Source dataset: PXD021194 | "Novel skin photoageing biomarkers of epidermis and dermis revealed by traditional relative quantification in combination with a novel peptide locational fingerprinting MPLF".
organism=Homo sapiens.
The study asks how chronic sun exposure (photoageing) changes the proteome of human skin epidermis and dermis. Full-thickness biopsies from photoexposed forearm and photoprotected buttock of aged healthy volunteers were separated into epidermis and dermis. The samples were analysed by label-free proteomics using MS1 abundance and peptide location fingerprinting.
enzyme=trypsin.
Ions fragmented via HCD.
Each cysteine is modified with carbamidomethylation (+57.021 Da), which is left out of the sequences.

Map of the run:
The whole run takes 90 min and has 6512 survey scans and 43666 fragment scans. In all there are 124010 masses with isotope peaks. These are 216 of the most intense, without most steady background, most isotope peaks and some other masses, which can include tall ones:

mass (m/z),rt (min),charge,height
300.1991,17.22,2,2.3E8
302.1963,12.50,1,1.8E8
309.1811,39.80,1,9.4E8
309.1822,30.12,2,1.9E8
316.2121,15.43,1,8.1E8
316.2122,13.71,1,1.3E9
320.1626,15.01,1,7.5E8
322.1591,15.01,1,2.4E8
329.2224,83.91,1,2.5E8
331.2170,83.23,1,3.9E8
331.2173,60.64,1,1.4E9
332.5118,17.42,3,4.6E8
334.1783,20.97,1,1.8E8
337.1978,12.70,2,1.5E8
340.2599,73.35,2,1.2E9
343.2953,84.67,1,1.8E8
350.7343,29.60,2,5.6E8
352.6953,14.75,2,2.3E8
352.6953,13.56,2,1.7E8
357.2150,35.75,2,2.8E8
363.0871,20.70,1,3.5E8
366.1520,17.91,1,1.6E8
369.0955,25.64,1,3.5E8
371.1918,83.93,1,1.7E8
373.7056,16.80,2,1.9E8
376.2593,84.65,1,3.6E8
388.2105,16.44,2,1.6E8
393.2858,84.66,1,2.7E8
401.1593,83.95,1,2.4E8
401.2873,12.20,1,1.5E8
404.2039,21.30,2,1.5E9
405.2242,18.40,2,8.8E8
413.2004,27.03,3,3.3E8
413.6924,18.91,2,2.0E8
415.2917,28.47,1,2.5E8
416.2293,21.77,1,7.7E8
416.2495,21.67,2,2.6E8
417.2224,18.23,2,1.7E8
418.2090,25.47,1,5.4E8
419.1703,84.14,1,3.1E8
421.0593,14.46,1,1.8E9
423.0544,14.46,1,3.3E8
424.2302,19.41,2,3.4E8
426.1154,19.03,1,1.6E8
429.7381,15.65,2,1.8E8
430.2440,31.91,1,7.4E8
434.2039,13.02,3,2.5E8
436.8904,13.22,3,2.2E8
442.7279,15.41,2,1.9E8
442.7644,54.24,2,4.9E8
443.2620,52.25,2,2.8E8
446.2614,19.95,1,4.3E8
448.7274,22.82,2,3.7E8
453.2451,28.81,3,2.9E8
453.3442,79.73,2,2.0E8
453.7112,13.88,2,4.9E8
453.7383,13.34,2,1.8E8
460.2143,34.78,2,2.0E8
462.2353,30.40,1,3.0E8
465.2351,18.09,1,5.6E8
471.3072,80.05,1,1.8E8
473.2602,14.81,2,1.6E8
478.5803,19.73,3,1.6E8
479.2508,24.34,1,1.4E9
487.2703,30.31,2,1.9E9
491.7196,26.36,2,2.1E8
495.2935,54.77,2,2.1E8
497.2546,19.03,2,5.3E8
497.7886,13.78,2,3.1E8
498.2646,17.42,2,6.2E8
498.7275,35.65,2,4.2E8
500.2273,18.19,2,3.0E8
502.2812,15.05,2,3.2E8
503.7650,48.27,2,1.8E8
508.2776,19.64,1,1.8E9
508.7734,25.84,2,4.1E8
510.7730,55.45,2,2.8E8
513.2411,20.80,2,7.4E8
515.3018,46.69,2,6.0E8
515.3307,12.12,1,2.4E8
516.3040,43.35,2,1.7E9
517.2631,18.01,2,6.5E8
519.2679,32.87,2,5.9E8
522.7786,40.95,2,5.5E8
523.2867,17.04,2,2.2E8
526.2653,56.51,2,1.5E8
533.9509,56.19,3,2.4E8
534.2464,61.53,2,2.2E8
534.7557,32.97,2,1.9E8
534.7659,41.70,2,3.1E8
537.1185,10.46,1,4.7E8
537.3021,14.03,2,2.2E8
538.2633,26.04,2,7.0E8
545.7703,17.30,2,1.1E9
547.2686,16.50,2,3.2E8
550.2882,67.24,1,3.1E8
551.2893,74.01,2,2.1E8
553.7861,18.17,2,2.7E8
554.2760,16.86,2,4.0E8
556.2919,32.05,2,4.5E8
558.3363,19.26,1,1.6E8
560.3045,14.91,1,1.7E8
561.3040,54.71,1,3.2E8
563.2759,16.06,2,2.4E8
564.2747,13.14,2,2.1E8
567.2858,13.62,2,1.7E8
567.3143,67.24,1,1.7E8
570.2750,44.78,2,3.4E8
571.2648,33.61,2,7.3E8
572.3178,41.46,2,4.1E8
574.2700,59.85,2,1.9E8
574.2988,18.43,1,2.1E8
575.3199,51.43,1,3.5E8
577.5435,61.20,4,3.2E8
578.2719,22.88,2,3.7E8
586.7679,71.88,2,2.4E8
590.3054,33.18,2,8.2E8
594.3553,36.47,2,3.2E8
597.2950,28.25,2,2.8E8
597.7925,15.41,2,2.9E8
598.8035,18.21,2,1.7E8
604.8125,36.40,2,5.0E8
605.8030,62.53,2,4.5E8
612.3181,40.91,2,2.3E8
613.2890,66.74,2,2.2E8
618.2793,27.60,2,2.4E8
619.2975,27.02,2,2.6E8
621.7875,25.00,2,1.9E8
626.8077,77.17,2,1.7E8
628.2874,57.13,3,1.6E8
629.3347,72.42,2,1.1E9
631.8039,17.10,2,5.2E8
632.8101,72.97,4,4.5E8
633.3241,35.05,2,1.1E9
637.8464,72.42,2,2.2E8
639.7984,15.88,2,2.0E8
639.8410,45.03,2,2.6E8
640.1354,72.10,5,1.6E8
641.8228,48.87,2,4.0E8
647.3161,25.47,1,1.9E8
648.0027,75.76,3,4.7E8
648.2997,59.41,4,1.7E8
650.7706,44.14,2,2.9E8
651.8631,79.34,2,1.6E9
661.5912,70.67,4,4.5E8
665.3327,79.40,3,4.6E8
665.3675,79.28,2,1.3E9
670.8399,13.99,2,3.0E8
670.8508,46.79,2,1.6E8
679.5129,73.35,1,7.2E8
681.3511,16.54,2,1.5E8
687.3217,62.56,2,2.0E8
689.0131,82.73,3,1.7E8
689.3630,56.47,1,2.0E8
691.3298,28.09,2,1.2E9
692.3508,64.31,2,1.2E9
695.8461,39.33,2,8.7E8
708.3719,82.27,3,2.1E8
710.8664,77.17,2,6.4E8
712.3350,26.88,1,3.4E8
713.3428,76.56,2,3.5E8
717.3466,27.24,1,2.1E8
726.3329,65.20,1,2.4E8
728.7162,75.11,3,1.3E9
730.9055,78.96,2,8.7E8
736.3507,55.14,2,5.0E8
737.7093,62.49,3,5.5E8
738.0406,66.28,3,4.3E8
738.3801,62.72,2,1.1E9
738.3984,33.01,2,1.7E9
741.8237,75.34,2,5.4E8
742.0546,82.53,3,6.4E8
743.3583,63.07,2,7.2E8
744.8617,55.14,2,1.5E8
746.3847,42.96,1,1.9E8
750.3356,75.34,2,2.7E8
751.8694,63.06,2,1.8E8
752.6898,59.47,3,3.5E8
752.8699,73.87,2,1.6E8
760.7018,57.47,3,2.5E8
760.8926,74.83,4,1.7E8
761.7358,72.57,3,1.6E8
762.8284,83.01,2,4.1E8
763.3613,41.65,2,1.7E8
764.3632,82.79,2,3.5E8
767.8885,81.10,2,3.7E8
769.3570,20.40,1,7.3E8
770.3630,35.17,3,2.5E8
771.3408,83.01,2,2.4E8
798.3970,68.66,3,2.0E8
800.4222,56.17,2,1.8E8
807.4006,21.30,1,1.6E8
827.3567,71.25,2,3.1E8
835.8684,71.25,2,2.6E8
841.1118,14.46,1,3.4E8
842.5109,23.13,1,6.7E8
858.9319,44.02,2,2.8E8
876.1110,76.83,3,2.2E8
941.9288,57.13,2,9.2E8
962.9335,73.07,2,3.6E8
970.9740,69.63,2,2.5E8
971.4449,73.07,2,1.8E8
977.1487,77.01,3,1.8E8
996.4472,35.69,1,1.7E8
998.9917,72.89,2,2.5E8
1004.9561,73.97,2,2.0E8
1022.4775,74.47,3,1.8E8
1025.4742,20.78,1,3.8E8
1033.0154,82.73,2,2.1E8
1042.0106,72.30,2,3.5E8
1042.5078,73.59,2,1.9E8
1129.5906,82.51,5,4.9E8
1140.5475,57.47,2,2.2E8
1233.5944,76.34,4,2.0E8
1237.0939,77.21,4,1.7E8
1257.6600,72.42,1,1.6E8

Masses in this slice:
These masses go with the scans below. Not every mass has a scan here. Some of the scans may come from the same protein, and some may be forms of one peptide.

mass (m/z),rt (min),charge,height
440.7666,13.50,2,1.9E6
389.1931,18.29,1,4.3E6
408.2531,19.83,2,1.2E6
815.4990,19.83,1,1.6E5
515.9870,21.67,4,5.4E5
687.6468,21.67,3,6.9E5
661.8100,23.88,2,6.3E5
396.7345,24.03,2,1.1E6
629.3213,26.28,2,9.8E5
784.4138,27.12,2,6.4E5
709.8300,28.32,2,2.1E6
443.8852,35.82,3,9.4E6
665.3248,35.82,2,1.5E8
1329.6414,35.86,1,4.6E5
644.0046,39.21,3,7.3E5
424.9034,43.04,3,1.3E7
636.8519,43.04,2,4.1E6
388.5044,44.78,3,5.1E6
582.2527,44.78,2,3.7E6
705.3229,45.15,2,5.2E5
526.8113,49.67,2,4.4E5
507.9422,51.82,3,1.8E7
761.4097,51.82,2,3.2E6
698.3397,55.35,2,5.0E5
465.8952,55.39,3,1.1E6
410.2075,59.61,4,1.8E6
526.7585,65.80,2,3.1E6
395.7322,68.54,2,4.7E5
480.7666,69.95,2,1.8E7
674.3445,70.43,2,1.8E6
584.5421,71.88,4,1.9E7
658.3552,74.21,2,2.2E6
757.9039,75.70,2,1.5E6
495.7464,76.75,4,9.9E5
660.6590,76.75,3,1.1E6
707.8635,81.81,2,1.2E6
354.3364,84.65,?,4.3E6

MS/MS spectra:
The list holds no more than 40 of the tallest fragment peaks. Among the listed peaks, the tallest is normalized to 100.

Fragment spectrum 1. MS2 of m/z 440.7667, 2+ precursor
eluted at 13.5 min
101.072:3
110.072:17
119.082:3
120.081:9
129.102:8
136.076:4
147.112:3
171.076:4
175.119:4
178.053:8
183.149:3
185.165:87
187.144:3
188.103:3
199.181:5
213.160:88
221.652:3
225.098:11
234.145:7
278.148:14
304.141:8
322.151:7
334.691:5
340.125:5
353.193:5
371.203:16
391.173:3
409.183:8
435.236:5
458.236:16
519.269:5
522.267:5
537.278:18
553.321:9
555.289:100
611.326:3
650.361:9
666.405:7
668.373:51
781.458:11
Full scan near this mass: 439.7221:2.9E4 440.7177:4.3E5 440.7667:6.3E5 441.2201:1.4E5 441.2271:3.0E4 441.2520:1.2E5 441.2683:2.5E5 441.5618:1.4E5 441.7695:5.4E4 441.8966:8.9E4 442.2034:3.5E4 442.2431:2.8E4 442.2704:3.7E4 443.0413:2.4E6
Peptide candidates: {"VLLPSHSK": 0.99}
Source protein: Serpin B12 (SERPINB12, Q96P63)
What each peak is: 110.072 immonium H; 129.102 y1-H2O; 147.112 y1; 185.165 a2; 213.160 b2; 225.098 internal SH; 234.145 y2; 278.148 y5++; 304.141 internal PSH-H2O; 322.151 internal PSH; 334.691 y6++; 353.193 y3-H2O; 371.203 y3; 409.183 internal PSHS; 435.236 internal LPSH; 458.236 y4; 537.278 y5-H2O; 555.289 y5; 650.361 y6-H2O; 668.373 y6; 781.458 y7

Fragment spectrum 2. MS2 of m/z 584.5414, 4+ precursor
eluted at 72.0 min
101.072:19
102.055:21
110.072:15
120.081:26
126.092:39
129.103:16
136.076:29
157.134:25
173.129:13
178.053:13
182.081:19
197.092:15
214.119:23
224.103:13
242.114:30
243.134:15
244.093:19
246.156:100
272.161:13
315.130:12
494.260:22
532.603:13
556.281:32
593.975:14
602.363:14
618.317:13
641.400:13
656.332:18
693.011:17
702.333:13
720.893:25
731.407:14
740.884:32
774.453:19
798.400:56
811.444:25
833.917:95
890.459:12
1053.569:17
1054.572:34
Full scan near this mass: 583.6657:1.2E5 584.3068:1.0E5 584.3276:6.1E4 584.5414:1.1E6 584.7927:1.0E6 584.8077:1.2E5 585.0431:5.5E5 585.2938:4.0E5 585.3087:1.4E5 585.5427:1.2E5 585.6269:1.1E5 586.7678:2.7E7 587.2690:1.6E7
Peptide candidates: unassigned

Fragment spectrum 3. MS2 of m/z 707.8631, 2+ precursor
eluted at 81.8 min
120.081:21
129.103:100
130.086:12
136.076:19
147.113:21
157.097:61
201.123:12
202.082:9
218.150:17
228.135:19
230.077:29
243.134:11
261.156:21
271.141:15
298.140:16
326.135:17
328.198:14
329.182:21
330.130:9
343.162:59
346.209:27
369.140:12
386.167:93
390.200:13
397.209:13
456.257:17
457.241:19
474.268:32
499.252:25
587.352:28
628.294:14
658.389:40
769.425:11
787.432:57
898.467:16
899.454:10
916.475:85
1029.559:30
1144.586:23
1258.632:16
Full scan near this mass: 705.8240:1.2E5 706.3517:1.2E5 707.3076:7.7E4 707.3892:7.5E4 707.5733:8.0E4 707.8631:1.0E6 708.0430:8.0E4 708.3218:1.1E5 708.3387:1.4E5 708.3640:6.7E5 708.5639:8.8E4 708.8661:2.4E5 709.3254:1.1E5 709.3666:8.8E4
Peptide candidates: {"(+43.01)-LNDLEEALQQAK": 0.90}
Source protein: Keratin, type II cytoskeletal 2 epidermal (KRT2, P35908) (or a close relative)
What each peak is: 129.103 a1; 130.086 y1-NH3; 147.113 y1; 157.097 b1; 201.123 y2-NH3; 202.082 internal ND-CO; 218.150 y2; 230.077 internal ND; 243.134 internal LE; 271.141 b2; 328.198 y3-H2O; 329.182 y3-NH3; 330.130 internal EEA; 343.162 internal NDL; 346.209 y3; 369.140 b3-NH3; 386.167 b3; 456.257 y4-H2O; 457.241 y4-NH3; 474.268 y4; 499.252 b4; 587.352 y5; 628.294 b5; 658.389 y6; 769.425 y7-H2O; 787.432 y7; 898.467 y8-H2O; 899.454 y8-NH3; 916.475 y8; 1029.559 y9; 1144.586 y10; 1258.632 y11

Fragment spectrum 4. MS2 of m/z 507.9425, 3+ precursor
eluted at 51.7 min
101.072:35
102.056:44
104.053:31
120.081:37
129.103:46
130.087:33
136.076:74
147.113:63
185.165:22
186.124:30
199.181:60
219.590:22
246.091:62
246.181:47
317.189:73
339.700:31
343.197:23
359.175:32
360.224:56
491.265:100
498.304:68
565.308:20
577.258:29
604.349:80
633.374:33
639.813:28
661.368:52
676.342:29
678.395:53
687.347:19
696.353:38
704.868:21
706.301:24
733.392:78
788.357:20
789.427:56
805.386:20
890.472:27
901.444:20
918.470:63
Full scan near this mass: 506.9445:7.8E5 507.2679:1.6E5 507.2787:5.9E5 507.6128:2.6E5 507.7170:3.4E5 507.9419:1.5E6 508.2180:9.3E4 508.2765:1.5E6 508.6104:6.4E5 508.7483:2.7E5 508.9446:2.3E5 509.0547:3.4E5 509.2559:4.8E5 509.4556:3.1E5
Peptide candidates: {"LLRDYQELMNVK": 0.99}
Source protein: Keratin, type II cytoskeletal 2 epidermal (KRT2, P35908) (or a close relative)
What each peak is: 101.072 immonium Q; 102.056 immonium E; 104.053 immonium M; 129.103 y1-H2O; 130.087 y1-NH3; 136.076 immonium Y; 147.113 y1; 199.181 a2; 246.091 internal MN; 246.181 y2; 343.197 y3-NH3; 359.175 internal LMN; 360.224 y3; 491.265 y4; 498.304 b4; 604.349 y5; 633.374 a5; 639.813 y10-NH3++; 661.368 b5; 696.353 y11-NH3++; 704.868 y11++; 733.392 y6; 789.427 b6; 890.472 a7; 901.444 b7-NH3; 918.470 b7

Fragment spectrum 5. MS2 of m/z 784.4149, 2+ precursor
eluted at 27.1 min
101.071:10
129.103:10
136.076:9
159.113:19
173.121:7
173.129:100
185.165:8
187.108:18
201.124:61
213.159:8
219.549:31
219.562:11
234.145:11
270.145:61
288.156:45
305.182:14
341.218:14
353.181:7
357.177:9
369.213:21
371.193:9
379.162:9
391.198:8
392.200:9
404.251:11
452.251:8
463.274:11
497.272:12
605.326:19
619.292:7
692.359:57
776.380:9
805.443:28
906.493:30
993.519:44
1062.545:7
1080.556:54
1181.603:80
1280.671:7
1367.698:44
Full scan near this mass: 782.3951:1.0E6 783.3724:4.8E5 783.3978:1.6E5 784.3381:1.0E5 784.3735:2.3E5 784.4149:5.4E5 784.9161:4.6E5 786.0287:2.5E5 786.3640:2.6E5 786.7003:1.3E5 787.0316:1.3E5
Peptide candidates: {"TVSVTSSTISSNVASK": 0.99}
Source protein: Keratin, type II cytoskeletal 2 epidermal (KRT2, P35908) (or a close relative)
What each peak is: 129.103 y1-H2O; 159.113 internal VS-CO; 173.129 a2; 187.108 internal VS; 201.124 b2; 234.145 y2; 270.145 b3-H2O; 288.156 b3; 305.182 y3; 369.213 b4-H2O; 404.251 y4; 605.326 y6; 692.359 y7; 805.443 y8; 906.493 y9; 993.519 y10; 1062.545 y11-H2O; 1080.556 y11; 1181.603 y12; 1280.671 y13; 1367.698 y14

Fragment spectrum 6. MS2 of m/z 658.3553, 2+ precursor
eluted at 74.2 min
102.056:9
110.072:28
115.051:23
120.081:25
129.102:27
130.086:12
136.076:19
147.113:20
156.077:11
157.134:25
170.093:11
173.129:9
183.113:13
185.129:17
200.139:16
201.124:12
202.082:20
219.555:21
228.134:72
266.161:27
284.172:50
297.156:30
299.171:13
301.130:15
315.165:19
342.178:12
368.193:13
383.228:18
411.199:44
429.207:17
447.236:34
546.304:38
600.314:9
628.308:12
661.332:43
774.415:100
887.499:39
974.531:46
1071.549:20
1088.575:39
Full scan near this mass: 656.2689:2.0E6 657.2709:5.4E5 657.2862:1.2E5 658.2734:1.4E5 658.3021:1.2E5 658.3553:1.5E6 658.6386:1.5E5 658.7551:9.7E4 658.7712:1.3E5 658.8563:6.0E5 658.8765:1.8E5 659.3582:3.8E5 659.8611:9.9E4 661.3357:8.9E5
Peptide candidates: {"(+43.01)-ALNSIIDVYHK": 0.85}
Source protein: Protein S100-A8 (S100A8, P05109)
What each peak is: 110.072 immonium H; 115.051 b1; 129.102 y1-H2O; 130.086 y1-NH3; 136.076 immonium Y; 147.113 y1; 173.129 internal SI-CO; 183.113 internal SI-H2O; 200.139 a2; 201.124 internal SI; 202.082 internal NS; 228.134 b2; 266.161 y2-H2O; 284.172 y2; 297.156 internal LNS-H2O; 301.130 internal YH; 315.165 internal LNS; 342.178 b3; 411.199 b4-H2O; 429.207 b4; 447.236 y3; 546.304 y4; 661.332 y5; 774.415 y6; 887.499 y7; 974.531 y8; 1071.549 y9-NH3; 1088.575 y9

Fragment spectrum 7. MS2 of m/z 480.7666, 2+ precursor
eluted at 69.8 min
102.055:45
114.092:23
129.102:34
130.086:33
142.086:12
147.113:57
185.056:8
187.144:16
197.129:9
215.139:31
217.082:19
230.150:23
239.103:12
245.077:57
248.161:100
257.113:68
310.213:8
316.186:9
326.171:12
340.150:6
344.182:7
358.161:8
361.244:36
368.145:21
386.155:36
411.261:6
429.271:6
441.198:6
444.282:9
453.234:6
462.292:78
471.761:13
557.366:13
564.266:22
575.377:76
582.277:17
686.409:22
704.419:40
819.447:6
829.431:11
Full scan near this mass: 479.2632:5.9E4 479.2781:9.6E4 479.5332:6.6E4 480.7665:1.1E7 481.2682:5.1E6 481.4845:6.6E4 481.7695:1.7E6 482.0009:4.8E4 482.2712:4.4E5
Peptide candidates: {"(+27.99)-IDETLTIK": 0.70, "(+27.99)-IDETLITK": 0.10, "(+27.99)-IDELTTIK": 0.05}
The peaks leave doubt about the order of one residue pair.
Source protein: FYVE, RhoGEF and PH domain-containing protein 6 (FGD6, Q6ZV73), if the peptide is right
What each peak is (first sequence): 102.055 immonium E; 114.092 a1; 129.102 y1-H2O; 130.086 y1-NH3; 142.086 b1; 147.113 y1; 187.144 internal TL-CO; 197.129 internal TL-H2O; 215.139 internal TL; 217.082 internal DE-CO; 239.103 b2-H2O; 245.077 internal DE; 257.113 b2; 316.186 internal TLT; 326.171 internal ETL-H2O; 344.182 internal ETL; 358.161 a3; 361.244 y3; 368.145 b3-H2O; 386.155 b3; 429.271 internal TLTI; 471.761 parent-H2O++; 557.366 y5-H2O; 575.377 y5; 582.277 b5-H2O; 686.409 y6-H2O; 704.419 y6; 819.447 y7

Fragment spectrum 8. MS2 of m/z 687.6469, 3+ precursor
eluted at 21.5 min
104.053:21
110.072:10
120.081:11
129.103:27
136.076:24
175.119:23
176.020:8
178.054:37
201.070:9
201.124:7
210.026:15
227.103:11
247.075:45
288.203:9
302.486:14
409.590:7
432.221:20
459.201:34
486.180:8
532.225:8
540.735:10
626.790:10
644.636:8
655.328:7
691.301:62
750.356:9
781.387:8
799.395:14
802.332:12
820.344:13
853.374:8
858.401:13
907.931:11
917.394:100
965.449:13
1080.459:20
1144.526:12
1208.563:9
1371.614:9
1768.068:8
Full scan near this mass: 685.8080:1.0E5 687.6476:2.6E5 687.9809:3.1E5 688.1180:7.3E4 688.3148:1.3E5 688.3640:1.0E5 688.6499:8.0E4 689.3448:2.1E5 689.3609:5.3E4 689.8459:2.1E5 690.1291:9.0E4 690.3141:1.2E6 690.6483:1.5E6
Peptide candidates: {"MDVTDKYKYPEGSDQER": 0.99}
Source protein: Protein-glutamine gamma-glutamyltransferase E (TGM3, Q08188)
What each peak is: 104.053 immonium M; 136.076 immonium Y; 175.119 y1; 201.124 internal VT; 227.103 internal PE; 247.075 b2; 432.221 y3; 459.201 y8++; 486.180 internal PEGSD; 532.225 y9-NH3++; 540.735 y9++; 691.301 y6; 750.356 y12++; 802.332 y7-H2O; 820.344 y7; 853.374 b7; 858.401 y14++; 907.931 y15++; 917.394 y8; 965.449 y16++; 1080.459 y9; 1144.526 b9; 1208.563 y10; 1371.614 y11

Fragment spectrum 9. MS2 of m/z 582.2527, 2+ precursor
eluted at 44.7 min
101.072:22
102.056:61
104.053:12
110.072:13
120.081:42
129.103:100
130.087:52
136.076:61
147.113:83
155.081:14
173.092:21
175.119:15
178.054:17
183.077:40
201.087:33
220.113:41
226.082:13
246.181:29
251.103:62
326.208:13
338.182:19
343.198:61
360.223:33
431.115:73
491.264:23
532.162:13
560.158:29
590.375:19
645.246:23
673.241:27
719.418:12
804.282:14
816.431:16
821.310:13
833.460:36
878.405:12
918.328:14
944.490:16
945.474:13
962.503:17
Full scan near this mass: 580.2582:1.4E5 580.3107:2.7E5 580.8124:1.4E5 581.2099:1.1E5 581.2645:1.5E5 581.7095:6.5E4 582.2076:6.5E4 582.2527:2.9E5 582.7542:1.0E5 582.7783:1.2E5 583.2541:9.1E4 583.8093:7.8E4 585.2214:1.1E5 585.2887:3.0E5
Compared with scan 4, this peptide measures about 358.31 Da lighter. Shared peaks include scan 4's y1, y2, y3 and y4. Shifted by that mass: that scan's b6 to 431.115 (b3 here), b7 to 560.158 (b4 here).
Peptide candidates: {"DYQELMNVK plus an aluminium ion in place of three protons (+23.958 Da), site not determined": 0.90}
Source protein: Keratin, type II cytoskeletal 2 epidermal (KRT2, P35908) (or a close relative)
What each peak is: 101.072 immonium Q; 102.056 immonium E; 104.053 immonium M; 129.103 y1-H2O; 130.087 y1-NH3; 136.076 immonium Y; 147.113 y1; 246.181 y2; 343.198 y3-NH3; 360.223 y3; 431.115 b3; 491.264 y4; 532.162 a4; 560.158 b4; 645.246 a5; 673.241 b5; 804.282 b6; 918.328 b7

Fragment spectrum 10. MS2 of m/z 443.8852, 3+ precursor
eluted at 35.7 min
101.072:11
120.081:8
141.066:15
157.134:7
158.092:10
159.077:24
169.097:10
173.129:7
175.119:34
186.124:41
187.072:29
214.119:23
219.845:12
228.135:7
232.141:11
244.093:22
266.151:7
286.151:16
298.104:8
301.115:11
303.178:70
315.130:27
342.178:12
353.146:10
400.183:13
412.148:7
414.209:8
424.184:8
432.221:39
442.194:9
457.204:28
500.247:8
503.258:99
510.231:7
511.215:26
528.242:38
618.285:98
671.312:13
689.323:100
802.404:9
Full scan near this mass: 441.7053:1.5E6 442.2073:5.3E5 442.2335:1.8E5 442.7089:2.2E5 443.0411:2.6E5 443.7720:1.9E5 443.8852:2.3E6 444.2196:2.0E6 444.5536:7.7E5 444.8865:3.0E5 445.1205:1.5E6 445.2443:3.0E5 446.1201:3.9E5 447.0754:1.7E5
Peptide candidates: {"NVQDAIADAEQR": 0.99}
Source protein: Keratin, type II cytoskeletal 2 epidermal (KRT2, P35908) (or a close relative)
What each peak is: 101.072 immonium Q; 158.092 y1-NH3; 159.077 internal DA-CO; 175.119 y1; 186.124 a2; 187.072 internal DA; 214.119 b2; 228.135 internal VQ; 244.093 internal QD; 286.151 y2-NH3; 303.178 y2; 315.130 internal QDA; 342.178 b3; 414.209 y3-H2O; 432.221 y3; 457.204 b4; 500.247 a5; 503.258 y4; 510.231 b5-H2O; 511.215 b5-NH3; 528.242 b5; 618.285 y5; 671.312 y6-H2O; 689.323 y6; 802.404 y7

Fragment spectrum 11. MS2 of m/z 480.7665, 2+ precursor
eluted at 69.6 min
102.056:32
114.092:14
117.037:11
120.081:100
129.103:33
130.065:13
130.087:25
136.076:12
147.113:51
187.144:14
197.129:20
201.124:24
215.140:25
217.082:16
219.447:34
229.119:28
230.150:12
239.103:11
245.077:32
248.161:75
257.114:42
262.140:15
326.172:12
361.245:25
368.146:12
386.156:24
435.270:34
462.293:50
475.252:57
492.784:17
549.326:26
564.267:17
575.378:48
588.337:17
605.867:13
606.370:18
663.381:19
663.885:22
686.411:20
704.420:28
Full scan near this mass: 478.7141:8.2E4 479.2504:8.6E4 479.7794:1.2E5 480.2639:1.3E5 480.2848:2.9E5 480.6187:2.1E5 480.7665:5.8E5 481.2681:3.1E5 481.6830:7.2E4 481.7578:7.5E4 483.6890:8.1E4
Peptide candidates: {"(+27.99)-IDETLTIK": 0.80}
Source protein: FYVE, RhoGEF and PH domain-containing protein 6 (FGD6, Q6ZV73), if the peptide is right
What each peak is: 102.056 immonium E; 114.092 a1; 129.103 y1-H2O; 130.087 y1-NH3; 147.113 y1; 229.119 a2; 239.103 b2-H2O; 257.114 b2; 361.245 y3; 368.146 b3-H2O; 386.156 b3; 575.378 y5; 686.411 y6-H2O; 704.420 y6

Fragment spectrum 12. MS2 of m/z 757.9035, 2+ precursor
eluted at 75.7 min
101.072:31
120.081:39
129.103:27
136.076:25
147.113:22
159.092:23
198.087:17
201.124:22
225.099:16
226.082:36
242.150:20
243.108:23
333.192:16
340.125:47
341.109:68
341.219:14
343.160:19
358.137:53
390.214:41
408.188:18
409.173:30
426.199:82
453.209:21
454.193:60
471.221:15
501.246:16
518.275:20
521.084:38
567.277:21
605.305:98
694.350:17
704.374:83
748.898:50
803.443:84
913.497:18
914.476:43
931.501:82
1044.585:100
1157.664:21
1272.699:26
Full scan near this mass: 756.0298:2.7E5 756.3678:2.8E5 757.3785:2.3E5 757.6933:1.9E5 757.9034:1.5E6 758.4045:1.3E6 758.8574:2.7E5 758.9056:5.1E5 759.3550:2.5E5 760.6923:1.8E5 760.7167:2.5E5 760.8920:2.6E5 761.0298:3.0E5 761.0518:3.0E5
Peptide candidates: {"QNDILQVVSQGWK": 0.99}
Source protein: C-type lectin domain family 4 member K (CD207, Q9UJ71)
What each peak is: 101.072 a1; 129.103 y1-H2O; 147.113 y1; 159.092 immonium W; 225.099 b2-H2O; 226.082 b2-NH3; 242.150 internal LQ; 243.108 b2; 333.192 y2; 340.125 b3-H2O; 341.109 b3-NH3; 341.219 internal LQV; 343.160 internal NDI; 358.137 b3; 390.214 y3; 453.209 b4-H2O; 454.193 b4-NH3; 471.221 b4; 501.246 y4-NH3; 518.275 y4; 567.277 b5-NH3; 605.305 y5; 694.350 b6-H2O; 704.374 y6; 748.898 parent-H2O++; 803.443 y7; 913.497 y8-H2O; 914.476 y8-NH3; 931.501 y8; 1044.585 y9; 1157.664 y10; 1272.699 y11

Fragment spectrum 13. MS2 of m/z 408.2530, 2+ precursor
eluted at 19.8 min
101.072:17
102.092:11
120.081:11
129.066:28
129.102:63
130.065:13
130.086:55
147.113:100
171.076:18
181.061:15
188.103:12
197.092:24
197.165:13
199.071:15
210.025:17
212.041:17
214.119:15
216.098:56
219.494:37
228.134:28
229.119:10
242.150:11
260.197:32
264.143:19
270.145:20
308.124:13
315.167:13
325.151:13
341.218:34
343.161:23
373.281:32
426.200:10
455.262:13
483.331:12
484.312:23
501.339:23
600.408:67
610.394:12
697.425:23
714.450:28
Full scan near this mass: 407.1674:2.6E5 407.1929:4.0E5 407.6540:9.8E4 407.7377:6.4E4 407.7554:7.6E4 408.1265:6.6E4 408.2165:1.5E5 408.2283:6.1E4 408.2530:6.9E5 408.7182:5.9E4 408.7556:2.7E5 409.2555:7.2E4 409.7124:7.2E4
Peptide candidates: {"TNVQLLK": 0.99}
Source protein: C-type lectin domain family 4 member K (CD207, Q9UJ71)
What each peak is: 101.072 immonium Q; 129.102 y1-H2O; 130.086 y1-NH3; 147.113 y1; 188.103 a2; 199.071 b2-NH3; 214.119 internal NV; 216.098 b2; 228.134 internal VQ; 242.150 internal QL; 260.197 y2; 315.167 b3; 341.218 internal VQL; 373.281 y3; 426.200 b4-NH3; 455.262 internal NVQL; 483.331 y4-H2O; 484.312 y4-NH3; 501.339 y4; 600.408 y5; 697.425 y6-NH3; 714.450 y6

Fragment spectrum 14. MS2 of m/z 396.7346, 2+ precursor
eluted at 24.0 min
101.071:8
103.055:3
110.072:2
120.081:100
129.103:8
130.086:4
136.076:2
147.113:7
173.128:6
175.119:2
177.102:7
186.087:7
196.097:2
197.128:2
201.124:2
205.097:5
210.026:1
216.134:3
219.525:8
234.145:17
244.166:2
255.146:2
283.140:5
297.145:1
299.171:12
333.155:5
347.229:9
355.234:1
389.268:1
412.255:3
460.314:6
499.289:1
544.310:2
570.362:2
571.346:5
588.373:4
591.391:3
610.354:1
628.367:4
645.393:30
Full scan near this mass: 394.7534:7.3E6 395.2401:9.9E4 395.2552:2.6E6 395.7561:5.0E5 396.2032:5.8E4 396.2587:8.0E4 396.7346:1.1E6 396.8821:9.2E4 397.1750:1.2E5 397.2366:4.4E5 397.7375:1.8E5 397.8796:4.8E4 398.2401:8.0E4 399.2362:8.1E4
Peptide candidates: {"FGQLLSK": 0.99}
Source protein: Serpin B12 (SERPINB12, Q96P63)
What each peak is: 101.071 immonium Q; 120.081 immonium F; 129.103 y1-H2O; 130.086 y1-NH3; 147.113 y1; 173.128 internal LS-CO; 177.102 a2; 186.087 internal GQ; 201.124 internal LS; 205.097 b2; 216.134 y2-H2O; 234.145 y2; 299.171 internal GQL; 333.155 b3; 347.229 y3; 355.234 internal QLL; 412.255 internal GQLL; 460.314 y4; 570.362 y5-H2O; 571.346 y5-NH3; 588.373 y5; 628.367 y6-NH3; 645.393 y6

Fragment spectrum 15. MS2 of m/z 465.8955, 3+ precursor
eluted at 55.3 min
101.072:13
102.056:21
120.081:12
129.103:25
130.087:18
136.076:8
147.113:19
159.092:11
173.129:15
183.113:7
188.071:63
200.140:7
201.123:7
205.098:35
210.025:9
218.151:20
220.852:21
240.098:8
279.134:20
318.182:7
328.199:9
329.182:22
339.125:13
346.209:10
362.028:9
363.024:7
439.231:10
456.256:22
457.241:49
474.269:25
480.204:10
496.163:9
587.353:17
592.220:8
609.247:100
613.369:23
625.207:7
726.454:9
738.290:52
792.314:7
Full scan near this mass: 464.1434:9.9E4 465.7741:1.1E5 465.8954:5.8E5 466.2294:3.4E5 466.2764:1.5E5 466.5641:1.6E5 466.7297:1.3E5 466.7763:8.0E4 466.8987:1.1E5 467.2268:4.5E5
Relative to scan 3, the neutral mass is about 19.05 Da lighter. The peaks in common include scan 3's y1, y2, y3, y4 and y5. Shifted by that mass: scan 3's b4 to 480.204, b5 to 609.247.
Peptide candidates: {"LNDLEEALQQAK with an aluminium ion in place of three protons (+23.958 Da); the site is not settled": 0.90}
Source protein: Keratin, type II cytoskeletal 2 epidermal (KRT2, P35908) (or a close relative)
What each peak is: 101.072 immonium Q; 102.056 immonium E; 129.103 y1-H2O; 130.087 y1-NH3; 147.113 y1; 200.140 a2; 201.123 y2-NH3; 218.151 y2; 328.199 y3-H2O; 329.182 y3-NH3; 339.125 a3; 346.209 y3; 456.256 y4-H2O; 457.241 y4-NH3; 474.269 y4; 480.204 b4; 496.163 internal ND(+23.96)LE; 587.353 y5; 592.220 b5-NH3; 609.247 b5; 738.290 b6

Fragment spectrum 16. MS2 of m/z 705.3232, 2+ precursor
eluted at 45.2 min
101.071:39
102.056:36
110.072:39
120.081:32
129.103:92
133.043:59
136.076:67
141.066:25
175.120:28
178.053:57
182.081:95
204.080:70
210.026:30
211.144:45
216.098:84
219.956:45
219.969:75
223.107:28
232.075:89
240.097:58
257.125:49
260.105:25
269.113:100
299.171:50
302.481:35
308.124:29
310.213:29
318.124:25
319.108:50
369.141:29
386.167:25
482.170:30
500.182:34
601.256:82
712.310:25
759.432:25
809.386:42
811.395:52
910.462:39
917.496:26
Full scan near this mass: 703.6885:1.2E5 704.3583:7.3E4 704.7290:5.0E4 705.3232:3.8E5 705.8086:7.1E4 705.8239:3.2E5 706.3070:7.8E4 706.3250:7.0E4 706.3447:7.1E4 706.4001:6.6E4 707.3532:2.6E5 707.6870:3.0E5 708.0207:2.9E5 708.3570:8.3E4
Peptide candidates: {"SQQQEPLVCASY": 0.99}
Source protein: Keratin, type I cuticular Ha3-I (KRT33A, O76009) (or a close relative)
What each peak is: 101.071 immonium Q; 102.056 immonium E; 133.043 immonium C(cam); 136.076 immonium Y; 182.081 y1; 216.098 b2; 269.113 y2; 310.213 internal PLV; 319.108 internal CAS; 386.167 internal QQE; 482.170 y4-H2O; 500.182 y4; 601.256 b5; 809.386 y7; 811.395 b7; 910.462 b8

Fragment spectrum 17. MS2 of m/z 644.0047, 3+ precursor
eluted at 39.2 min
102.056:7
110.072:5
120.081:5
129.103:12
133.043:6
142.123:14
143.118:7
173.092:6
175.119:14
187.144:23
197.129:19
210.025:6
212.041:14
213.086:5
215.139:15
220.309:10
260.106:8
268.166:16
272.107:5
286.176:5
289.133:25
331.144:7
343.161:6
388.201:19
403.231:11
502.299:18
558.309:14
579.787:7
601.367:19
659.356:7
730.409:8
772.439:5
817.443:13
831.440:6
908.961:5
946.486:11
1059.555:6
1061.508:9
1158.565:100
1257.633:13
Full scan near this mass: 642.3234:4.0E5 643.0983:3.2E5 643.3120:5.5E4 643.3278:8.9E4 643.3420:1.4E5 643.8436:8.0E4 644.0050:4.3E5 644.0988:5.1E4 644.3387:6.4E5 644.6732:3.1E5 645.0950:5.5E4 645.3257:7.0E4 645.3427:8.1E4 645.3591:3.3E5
Peptide candidates: {"ITAVCKVPDESEVVVER": 0.99}
Source protein: Protein-glutamine gamma-glutamyltransferase E (TGM3, Q08188)
What each peak is: 102.056 immonium E; 133.043 immonium C(cam); 173.092 internal TA; 175.119 y1; 187.144 a2; 197.129 b2-H2O; 213.086 internal PD; 215.139 b2; 260.106 internal VC; 268.166 b3-H2O; 286.176 b3; 289.133 internal CK; 331.144 internal AVC; 388.201 internal VCK; 403.231 y3; 502.299 y4; 579.787 y10++; 601.367 y5; 730.409 y6; 772.439 b7; 817.443 y7; 908.961 y16++; 946.486 y8; 1061.508 y9; 1158.565 y10; 1257.633 y11

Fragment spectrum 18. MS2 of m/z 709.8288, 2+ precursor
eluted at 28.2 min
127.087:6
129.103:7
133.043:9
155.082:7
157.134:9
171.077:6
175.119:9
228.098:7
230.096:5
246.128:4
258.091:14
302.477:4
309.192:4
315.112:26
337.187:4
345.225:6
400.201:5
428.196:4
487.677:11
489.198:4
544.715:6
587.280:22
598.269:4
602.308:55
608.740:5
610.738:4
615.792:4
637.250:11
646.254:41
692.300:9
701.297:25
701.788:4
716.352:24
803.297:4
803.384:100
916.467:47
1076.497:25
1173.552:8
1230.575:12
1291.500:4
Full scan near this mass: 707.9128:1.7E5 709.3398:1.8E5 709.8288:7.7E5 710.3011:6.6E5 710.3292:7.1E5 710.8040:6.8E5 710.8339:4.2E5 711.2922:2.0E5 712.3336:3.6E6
Peptide candidates: {"STGPCISNPCGLR": 0.99}
Source protein: Keratin, type I cuticular Ha3-I (KRT33A, O76009) (or a close relative)
What each peak is: 127.087 internal GP-CO; 133.043 immonium C(cam); 155.082 internal GP; 171.077 b2-H2O; 175.119 y1; 228.098 b3-H2O; 230.096 internal PC-CO; 258.091 internal PC; 315.112 internal GPC; 345.225 y3; 428.196 internal GPCI; 587.280 y10++; 598.269 b6-H2O; 602.308 y5; 615.792 y11++; 716.352 y6; 803.384 y7; 916.467 y8; 1076.497 y9; 1173.552 y10; 1230.575 y11

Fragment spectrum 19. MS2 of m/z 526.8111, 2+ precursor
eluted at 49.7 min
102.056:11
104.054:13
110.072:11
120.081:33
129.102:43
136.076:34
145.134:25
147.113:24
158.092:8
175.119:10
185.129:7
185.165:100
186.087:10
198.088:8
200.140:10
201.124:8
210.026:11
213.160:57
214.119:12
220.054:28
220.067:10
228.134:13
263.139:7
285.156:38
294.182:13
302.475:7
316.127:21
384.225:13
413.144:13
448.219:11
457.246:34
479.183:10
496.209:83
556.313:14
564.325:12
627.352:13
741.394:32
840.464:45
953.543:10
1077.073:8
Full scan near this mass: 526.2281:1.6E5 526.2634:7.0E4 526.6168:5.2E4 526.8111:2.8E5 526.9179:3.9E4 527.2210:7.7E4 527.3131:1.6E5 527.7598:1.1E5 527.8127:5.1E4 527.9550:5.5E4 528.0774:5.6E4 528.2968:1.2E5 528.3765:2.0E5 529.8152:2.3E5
Peptide candidates: {"VLVNAVYFK": 0.99}
Source protein: Serpin B12 (SERPINB12, Q96P63) (or a close relative)
What each peak is: 120.081 immonium F; 129.102 y1-H2O; 136.076 immonium Y; 147.113 y1; 158.092 internal NA-CO; 185.165 a2; 186.087 internal NA; 213.160 b2; 214.119 internal VN; 263.139 internal VY; 285.156 internal VNA; 294.182 y2; 384.225 internal VNAV; 448.219 internal NAVY; 457.246 y3; 556.313 y4; 627.352 y5; 741.394 y6; 840.464 y7; 953.543 y8

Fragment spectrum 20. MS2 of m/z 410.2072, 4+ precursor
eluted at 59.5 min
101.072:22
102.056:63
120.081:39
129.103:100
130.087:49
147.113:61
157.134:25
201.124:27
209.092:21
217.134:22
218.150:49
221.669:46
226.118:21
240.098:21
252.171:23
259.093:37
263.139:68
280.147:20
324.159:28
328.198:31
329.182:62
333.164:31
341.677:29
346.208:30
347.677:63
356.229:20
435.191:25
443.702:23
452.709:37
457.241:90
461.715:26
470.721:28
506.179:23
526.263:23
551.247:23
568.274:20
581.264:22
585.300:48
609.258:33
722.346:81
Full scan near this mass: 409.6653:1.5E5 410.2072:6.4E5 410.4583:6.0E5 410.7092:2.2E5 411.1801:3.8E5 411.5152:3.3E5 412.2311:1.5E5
Peptide candidates: {"NKLNDLEEALQQAK with an aluminium ion in place of three protons (+23.958 Da) (unlocalised)": 0.40}
Source protein: Keratin, type II cytoskeletal 2 epidermal (KRT2, P35908) (or a close relative), if the peptide is right
What each peak is: 101.072 immonium Q; 102.056 immonium E; 129.103 y1-H2O; 130.087 y1-NH3; 147.113 y1; 201.124 y2-NH3; 218.150 y2; 226.118 b2-NH3; 328.198 y3-H2O; 329.182 y3-NH3; 346.208 y3; 356.229 b3; 457.241 y4-NH3; 581.264 a5; 609.258 b5; 722.346 b6

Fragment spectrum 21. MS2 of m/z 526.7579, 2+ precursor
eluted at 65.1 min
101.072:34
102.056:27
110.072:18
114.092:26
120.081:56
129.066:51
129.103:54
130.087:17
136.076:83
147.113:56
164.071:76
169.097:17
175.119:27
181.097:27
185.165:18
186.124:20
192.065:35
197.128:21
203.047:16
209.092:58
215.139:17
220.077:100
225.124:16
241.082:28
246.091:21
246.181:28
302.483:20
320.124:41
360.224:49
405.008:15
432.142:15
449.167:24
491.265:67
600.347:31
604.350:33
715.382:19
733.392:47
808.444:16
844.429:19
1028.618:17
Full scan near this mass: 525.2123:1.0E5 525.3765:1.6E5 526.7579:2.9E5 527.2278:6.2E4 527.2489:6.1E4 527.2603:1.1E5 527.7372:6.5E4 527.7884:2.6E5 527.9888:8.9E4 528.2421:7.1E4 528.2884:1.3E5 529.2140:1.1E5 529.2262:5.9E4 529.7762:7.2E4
Relative to scan 4, the neutral mass is about 469.30 Da lighter. The peaks in common include that scan's y1, y2, y3, y4, y5 and y6. Moved by the same mass: scan 4's b5 to 192.065 (b1 here), b6 to 320.124 (b2 here), b7 to 449.167 (b3 here).
Peptide candidates: {"(+27.99)-YQELMNVK": 0.90}
Source protein: Keratin, type II cytoskeletal 2 epidermal (KRT2, P35908) (or a close relative)
What each peak is: 101.072 immonium Q; 102.056 immonium E; 129.103 y1-H2O; 130.087 y1-NH3; 136.076 immonium Y; 147.113 y1; 164.071 a1; 192.065 b1; 246.091 internal MN; 246.181 y2; 320.124 b2; 360.224 y3; 432.142 b3-NH3; 449.167 b3; 491.265 y4; 604.350 y5; 715.382 y6-H2O; 733.392 y6; 844.429 y7-NH3

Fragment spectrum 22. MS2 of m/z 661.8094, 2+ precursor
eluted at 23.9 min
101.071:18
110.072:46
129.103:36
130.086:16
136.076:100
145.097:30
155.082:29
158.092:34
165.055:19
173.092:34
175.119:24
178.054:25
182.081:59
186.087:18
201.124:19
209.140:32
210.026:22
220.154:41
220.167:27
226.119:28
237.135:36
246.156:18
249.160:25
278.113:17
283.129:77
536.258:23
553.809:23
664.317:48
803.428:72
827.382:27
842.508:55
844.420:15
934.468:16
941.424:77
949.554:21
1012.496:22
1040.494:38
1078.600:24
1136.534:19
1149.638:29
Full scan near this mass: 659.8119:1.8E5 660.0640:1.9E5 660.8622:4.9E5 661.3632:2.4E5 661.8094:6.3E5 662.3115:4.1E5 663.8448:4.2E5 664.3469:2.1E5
Peptide candidates: {"HVGNQQYNVTY": 0.99}
Source protein: Filamin-B (FLNB, O75369)
What each peak is: 101.071 immonium Q; 110.072 immonium H; 136.076 immonium Y; 182.081 y1; 201.124 internal VT; 209.140 a2; 237.135 b2; 278.113 internal YN; 283.129 y2; 536.258 b5; 664.317 b6; 827.382 b7; 941.424 b8; 1012.496 a9; 1040.494 b9

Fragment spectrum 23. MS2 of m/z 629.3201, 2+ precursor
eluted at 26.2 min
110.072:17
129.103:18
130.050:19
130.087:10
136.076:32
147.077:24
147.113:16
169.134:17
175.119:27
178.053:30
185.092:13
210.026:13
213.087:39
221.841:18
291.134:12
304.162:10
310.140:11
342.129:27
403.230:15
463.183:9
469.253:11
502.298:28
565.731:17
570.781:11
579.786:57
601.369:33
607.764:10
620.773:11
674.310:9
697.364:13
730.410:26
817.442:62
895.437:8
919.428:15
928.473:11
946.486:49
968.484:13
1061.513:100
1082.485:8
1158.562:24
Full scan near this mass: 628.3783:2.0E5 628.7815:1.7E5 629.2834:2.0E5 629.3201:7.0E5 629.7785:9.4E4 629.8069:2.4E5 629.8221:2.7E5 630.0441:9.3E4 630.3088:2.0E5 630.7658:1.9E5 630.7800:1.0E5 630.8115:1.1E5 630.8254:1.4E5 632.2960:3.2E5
Compared with scan 17, the neutral mass is about 672.37 Da lighter. The peaks in common include that scan's y4, y5, y6, y7, y8, y9, y10 and y10++.
Peptide candidates: {"VPDESEVVVER": 0.99}
Source protein: Protein-glutamine gamma-glutamyltransferase E (TGM3, Q08188)
What each peak is: 169.134 a2; 175.119 y1; 185.092 internal PD-CO; 213.087 internal PD; 304.162 y2; 342.129 internal PDE; 403.230 y3; 502.298 y4; 570.781 y10-H2O++; 579.786 y10++; 601.369 y5; 730.410 y6; 817.442 y7; 928.473 y8-H2O; 946.486 y8; 1061.513 y9; 1158.562 y10

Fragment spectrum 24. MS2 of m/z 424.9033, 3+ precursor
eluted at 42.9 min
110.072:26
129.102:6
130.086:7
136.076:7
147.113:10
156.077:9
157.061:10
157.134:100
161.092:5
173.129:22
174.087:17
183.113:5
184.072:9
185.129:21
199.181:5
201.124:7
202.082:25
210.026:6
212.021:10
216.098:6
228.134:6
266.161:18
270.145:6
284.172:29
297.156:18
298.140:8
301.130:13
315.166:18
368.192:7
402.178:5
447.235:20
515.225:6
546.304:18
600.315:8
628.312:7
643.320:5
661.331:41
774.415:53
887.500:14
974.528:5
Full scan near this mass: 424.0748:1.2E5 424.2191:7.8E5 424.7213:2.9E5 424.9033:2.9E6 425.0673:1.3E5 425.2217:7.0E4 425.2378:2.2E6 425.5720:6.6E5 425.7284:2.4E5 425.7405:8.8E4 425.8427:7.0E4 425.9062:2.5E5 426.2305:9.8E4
Relative to scan 6, this peptide measures about 43.01 Da lighter. Recurring here: that scan's y1, y2, y3, y4, y5, y6, y7 and y8. Moved by the same mass: that scan's b2 to 185.129.
Peptide candidates: {"ALNSIIDVYHK": 0.99}
Source protein: Protein S100-A8 (S100A8, P05109)
What each peak is: 110.072 immonium H; 129.102 y1-H2O; 130.086 y1-NH3; 136.076 immonium Y; 147.113 y1; 157.134 a2; 173.129 internal SI-CO; 174.087 internal NS-CO; 183.113 internal SI-H2O; 184.072 internal NS-H2O; 185.129 b2; 201.124 internal SI; 202.082 internal NS; 228.134 internal LN; 266.161 y2-H2O; 284.172 y2; 297.156 internal LNS-H2O; 301.130 internal YH; 315.166 internal LNS; 368.192 b4-H2O; 447.235 y3; 515.225 internal DVYH; 546.304 y4; 643.320 y5-H2O; 661.331 y5; 774.415 y6; 887.500 y7; 974.528 y8

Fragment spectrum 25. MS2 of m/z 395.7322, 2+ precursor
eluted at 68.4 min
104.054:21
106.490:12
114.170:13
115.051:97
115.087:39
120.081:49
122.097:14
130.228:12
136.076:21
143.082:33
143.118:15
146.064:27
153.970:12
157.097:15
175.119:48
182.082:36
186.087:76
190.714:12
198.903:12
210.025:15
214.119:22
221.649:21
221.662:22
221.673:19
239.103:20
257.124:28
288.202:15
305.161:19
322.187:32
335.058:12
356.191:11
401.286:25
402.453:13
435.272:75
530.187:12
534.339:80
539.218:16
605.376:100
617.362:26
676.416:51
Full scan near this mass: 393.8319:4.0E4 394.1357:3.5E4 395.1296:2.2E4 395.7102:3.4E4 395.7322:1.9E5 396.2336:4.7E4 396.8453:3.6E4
Peptide candidates: {"(+43.01)-AAAFVLR": 0.80, "(+43.01)-AAAVFLR": 0.05}
The peaks leave doubt about the order of one residue pair.
Source protein: Sperm-associated antigen 6 (SPAG6, O75602), if the peptide is right
What each peak is (first sequence): 115.051 b1; 115.087 internal AA-CO; 120.081 immonium F; 143.082 internal AA; 175.119 y1; 186.087 b2; 257.124 b3; 288.202 y2; 534.339 y4; 605.376 y5; 676.416 y6

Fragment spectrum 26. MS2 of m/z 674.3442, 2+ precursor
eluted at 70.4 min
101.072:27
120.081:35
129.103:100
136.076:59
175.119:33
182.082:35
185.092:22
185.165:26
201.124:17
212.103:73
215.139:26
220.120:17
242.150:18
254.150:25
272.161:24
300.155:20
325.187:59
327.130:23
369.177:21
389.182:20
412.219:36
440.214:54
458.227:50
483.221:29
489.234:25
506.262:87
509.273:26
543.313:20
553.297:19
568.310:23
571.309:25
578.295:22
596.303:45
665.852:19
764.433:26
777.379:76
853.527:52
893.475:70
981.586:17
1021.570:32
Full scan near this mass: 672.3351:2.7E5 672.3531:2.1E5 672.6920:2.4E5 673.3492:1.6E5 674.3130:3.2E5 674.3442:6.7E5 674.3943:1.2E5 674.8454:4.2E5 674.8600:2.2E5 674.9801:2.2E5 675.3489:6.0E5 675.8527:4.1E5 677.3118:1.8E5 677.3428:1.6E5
Peptide candidates: {"ADLTGISPSPNLY": 0.90}
Source protein: Serpin B12 (SERPINB12, Q96P63)
What each peak is: 136.076 immonium Y; 182.082 y1; 272.161 a3; 300.155 b3; 325.187 internal PNL; 369.177 internal SPSP; 412.219 internal SPNL; 440.214 b5-H2O; 458.227 b5; 489.234 y4-NH3; 506.262 y4; 509.273 internal PSPNL; 543.313 a6; 553.297 b6-H2O; 571.309 b6; 777.379 y7

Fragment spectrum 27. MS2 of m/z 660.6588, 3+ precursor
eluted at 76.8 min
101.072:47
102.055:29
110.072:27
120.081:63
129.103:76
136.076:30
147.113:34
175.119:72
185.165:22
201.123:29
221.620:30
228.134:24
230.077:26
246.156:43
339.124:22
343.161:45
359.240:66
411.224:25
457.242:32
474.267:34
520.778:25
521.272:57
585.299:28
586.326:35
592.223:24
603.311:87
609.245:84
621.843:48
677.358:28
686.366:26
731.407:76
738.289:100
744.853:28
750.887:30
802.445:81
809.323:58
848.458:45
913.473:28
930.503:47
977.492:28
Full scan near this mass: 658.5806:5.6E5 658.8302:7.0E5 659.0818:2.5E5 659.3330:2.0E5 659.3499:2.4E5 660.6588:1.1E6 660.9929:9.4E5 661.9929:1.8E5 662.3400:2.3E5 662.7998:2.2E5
Relative to scan 15, this peptide measures about 584.29 Da heavier. Recurring here: scan 15's b5 and b6. Moved by the same mass: that scan's y1 to 731.407 (y6 here), y2 to 802.445 (y7 here), y3 to 930.503 (y8 here).
Peptide candidates: {"LNDLEEALQQAKEDLAR, carrying an aluminium ion in place of three protons (+23.958 Da) at an undetermined site": 0.90}
Source protein: Keratin, type II cytoskeletal 2 epidermal (KRT2, P35908) (or a close relative)
What each peak is: 101.072 immonium Q; 102.055 immonium E; 175.119 y1; 228.134 b2; 246.156 y2; 339.124 a3; 359.240 y3; 457.242 y4-NH3; 474.267 y4; 520.778 y9-H2O++; 521.272 y9-NH3++; 585.299 y5-H2O; 586.326 y10++; 592.223 b5-NH3; 603.311 y5; 609.245 b5; 621.843 y11++; 677.358 y12-H2O++; 686.366 y12++; 731.407 y6; 738.289 b6; 744.853 b13-H2O++; 750.887 y13++; 802.445 y7; 809.323 b7; 913.473 y8-NH3; 930.503 y8

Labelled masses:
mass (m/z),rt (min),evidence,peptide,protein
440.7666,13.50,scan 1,VLLPSHSK,SERPINB12
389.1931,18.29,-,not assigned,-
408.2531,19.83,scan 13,TNVQLLK,CD207
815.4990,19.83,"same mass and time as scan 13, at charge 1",TNVQLLK,CD207
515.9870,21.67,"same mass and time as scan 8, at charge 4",MDVTDKYKYPEGSDQER,TGM3
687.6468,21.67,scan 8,MDVTDKYKYPEGSDQER,TGM3
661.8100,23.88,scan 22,HVGNQQYNVTY,FLNB
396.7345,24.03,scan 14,FGQLLSK,SERPINB12
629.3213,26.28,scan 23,VPDESEVVVER,TGM3
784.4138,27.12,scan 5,TVSVTSSTISSNVASK,KRT2 (or a close relative)
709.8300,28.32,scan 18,STGPCISNPCGLR,KRT33A (or a close relative)
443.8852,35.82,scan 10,NVQDAIADAEQR,KRT2 (or a close relative)
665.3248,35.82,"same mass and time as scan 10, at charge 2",NVQDAIADAEQR,KRT2 (or a close relative)
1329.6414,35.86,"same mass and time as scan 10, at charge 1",NVQDAIADAEQR,KRT2 (or a close relative)
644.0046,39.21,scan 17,ITAVCKVPDESEVVVER,TGM3
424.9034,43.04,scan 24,ALNSIIDVYHK,S100A8
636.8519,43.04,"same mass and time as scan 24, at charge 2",ALNSIIDVYHK,S100A8
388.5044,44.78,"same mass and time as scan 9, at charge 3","DYQELMNVK and an aluminium ion in place of three protons (+23.958 Da), position not fixed by the fragments",KRT2 (or a close relative)
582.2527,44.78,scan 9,"DYQELMNVK and an aluminium ion in place of three protons (+23.958 Da), position not fixed by the fragments",KRT2 (or a close relative)
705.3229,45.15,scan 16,SQQQEPLVCASY,KRT33A (or a close relative)
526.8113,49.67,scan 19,VLVNAVYFK,SERPINB12 (or a close relative)
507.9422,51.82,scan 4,LLRDYQELMNVK,KRT2 (or a close relative)
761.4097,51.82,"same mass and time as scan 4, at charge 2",LLRDYQELMNVK,KRT2 (or a close relative)
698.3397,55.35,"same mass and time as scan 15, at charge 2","LNDLEEALQQAK, carrying an aluminium ion in place of three protons (+23.958 Da) at an undetermined site",KRT2 (or a close relative)
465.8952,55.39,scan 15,"LNDLEEALQQAK, carrying an aluminium ion in place of three protons (+23.958 Da) at an undetermined site",KRT2 (or a close relative)
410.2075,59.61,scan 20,"NKLNDLEEALQQAK, carrying an aluminium ion in place of three protons (+23.958 Da) at an undetermined site (only a guess)","KRT2 (or a close relative), if the peptide is right"
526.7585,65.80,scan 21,(+27.99)-YQELMNVK,KRT2 (or a close relative)
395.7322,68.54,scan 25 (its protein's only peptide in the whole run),(+43.01)-AAAFVLR (uncertain),"SPAG6, if the peptide is right (rests on one peptide)"
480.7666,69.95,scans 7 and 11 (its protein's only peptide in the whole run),(+27.99)-IDETLTIK (uncertain),"FGD6, if the peptide is right (rests on one peptide)"
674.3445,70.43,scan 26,ADLTGISPSPNLY,SERPINB12
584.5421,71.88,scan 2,not assigned,-
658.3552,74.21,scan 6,(+43.01)-ALNSIIDVYHK,S100A8
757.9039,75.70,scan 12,QNDILQVVSQGWK,CD207
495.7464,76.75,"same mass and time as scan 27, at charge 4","LNDLEEALQQAKEDLAR and an aluminium ion in place of three protons (+23.958 Da), position not fixed by the fragments",KRT2 (or a close relative)
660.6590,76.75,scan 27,LNDLEEALQQAKEDLAR with an aluminium ion in place of three protons (+23.958 Da); the site is not settled,KRT2 (or a close relative)
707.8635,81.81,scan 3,(+43.01)-LNDLEEALQQAK,KRT2 (or a close relative)
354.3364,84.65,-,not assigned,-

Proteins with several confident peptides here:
- Scans 1, 14, 19 and 26: 4 peptides of Serpin B12 (SERPINB12, Q96P63). These scans cover residues 96-102, 186-194, 256-263 and 328-340 of its 405 residues. 1 of the peptides could also come from a close relative.
- Scans 3, 4, 5, 9, 10, 15, 21 and 27: 7 peptides of Keratin, type II cytoskeletal 2 epidermal (KRT2, P35908). These scans cover residues 419-430, 442-470 and 500-515 of its 639 residues. 3 of the peptides could also come from a close relative. Scan 20 may belong here too.
- Scans 8, 17 and 23: 3 peptides of Protein-glutamine gamma-glutamyltransferase E (TGM3, Q08188). These scans cover residues 434-450 and 572-588 of its 693 residues.
- Scans 12 and 13: 2 peptides of C-type lectin domain family 4 member K (CD207, Q9UJ71). These scans cover residues 76-82 and 188-200 of its 328 residues.
- Scans 16 and 18: 2 peptides of Keratin, type I cuticular Ha3-I (KRT33A, O76009). These scans cover residues 92-103 and 381-393 of its 404 residues.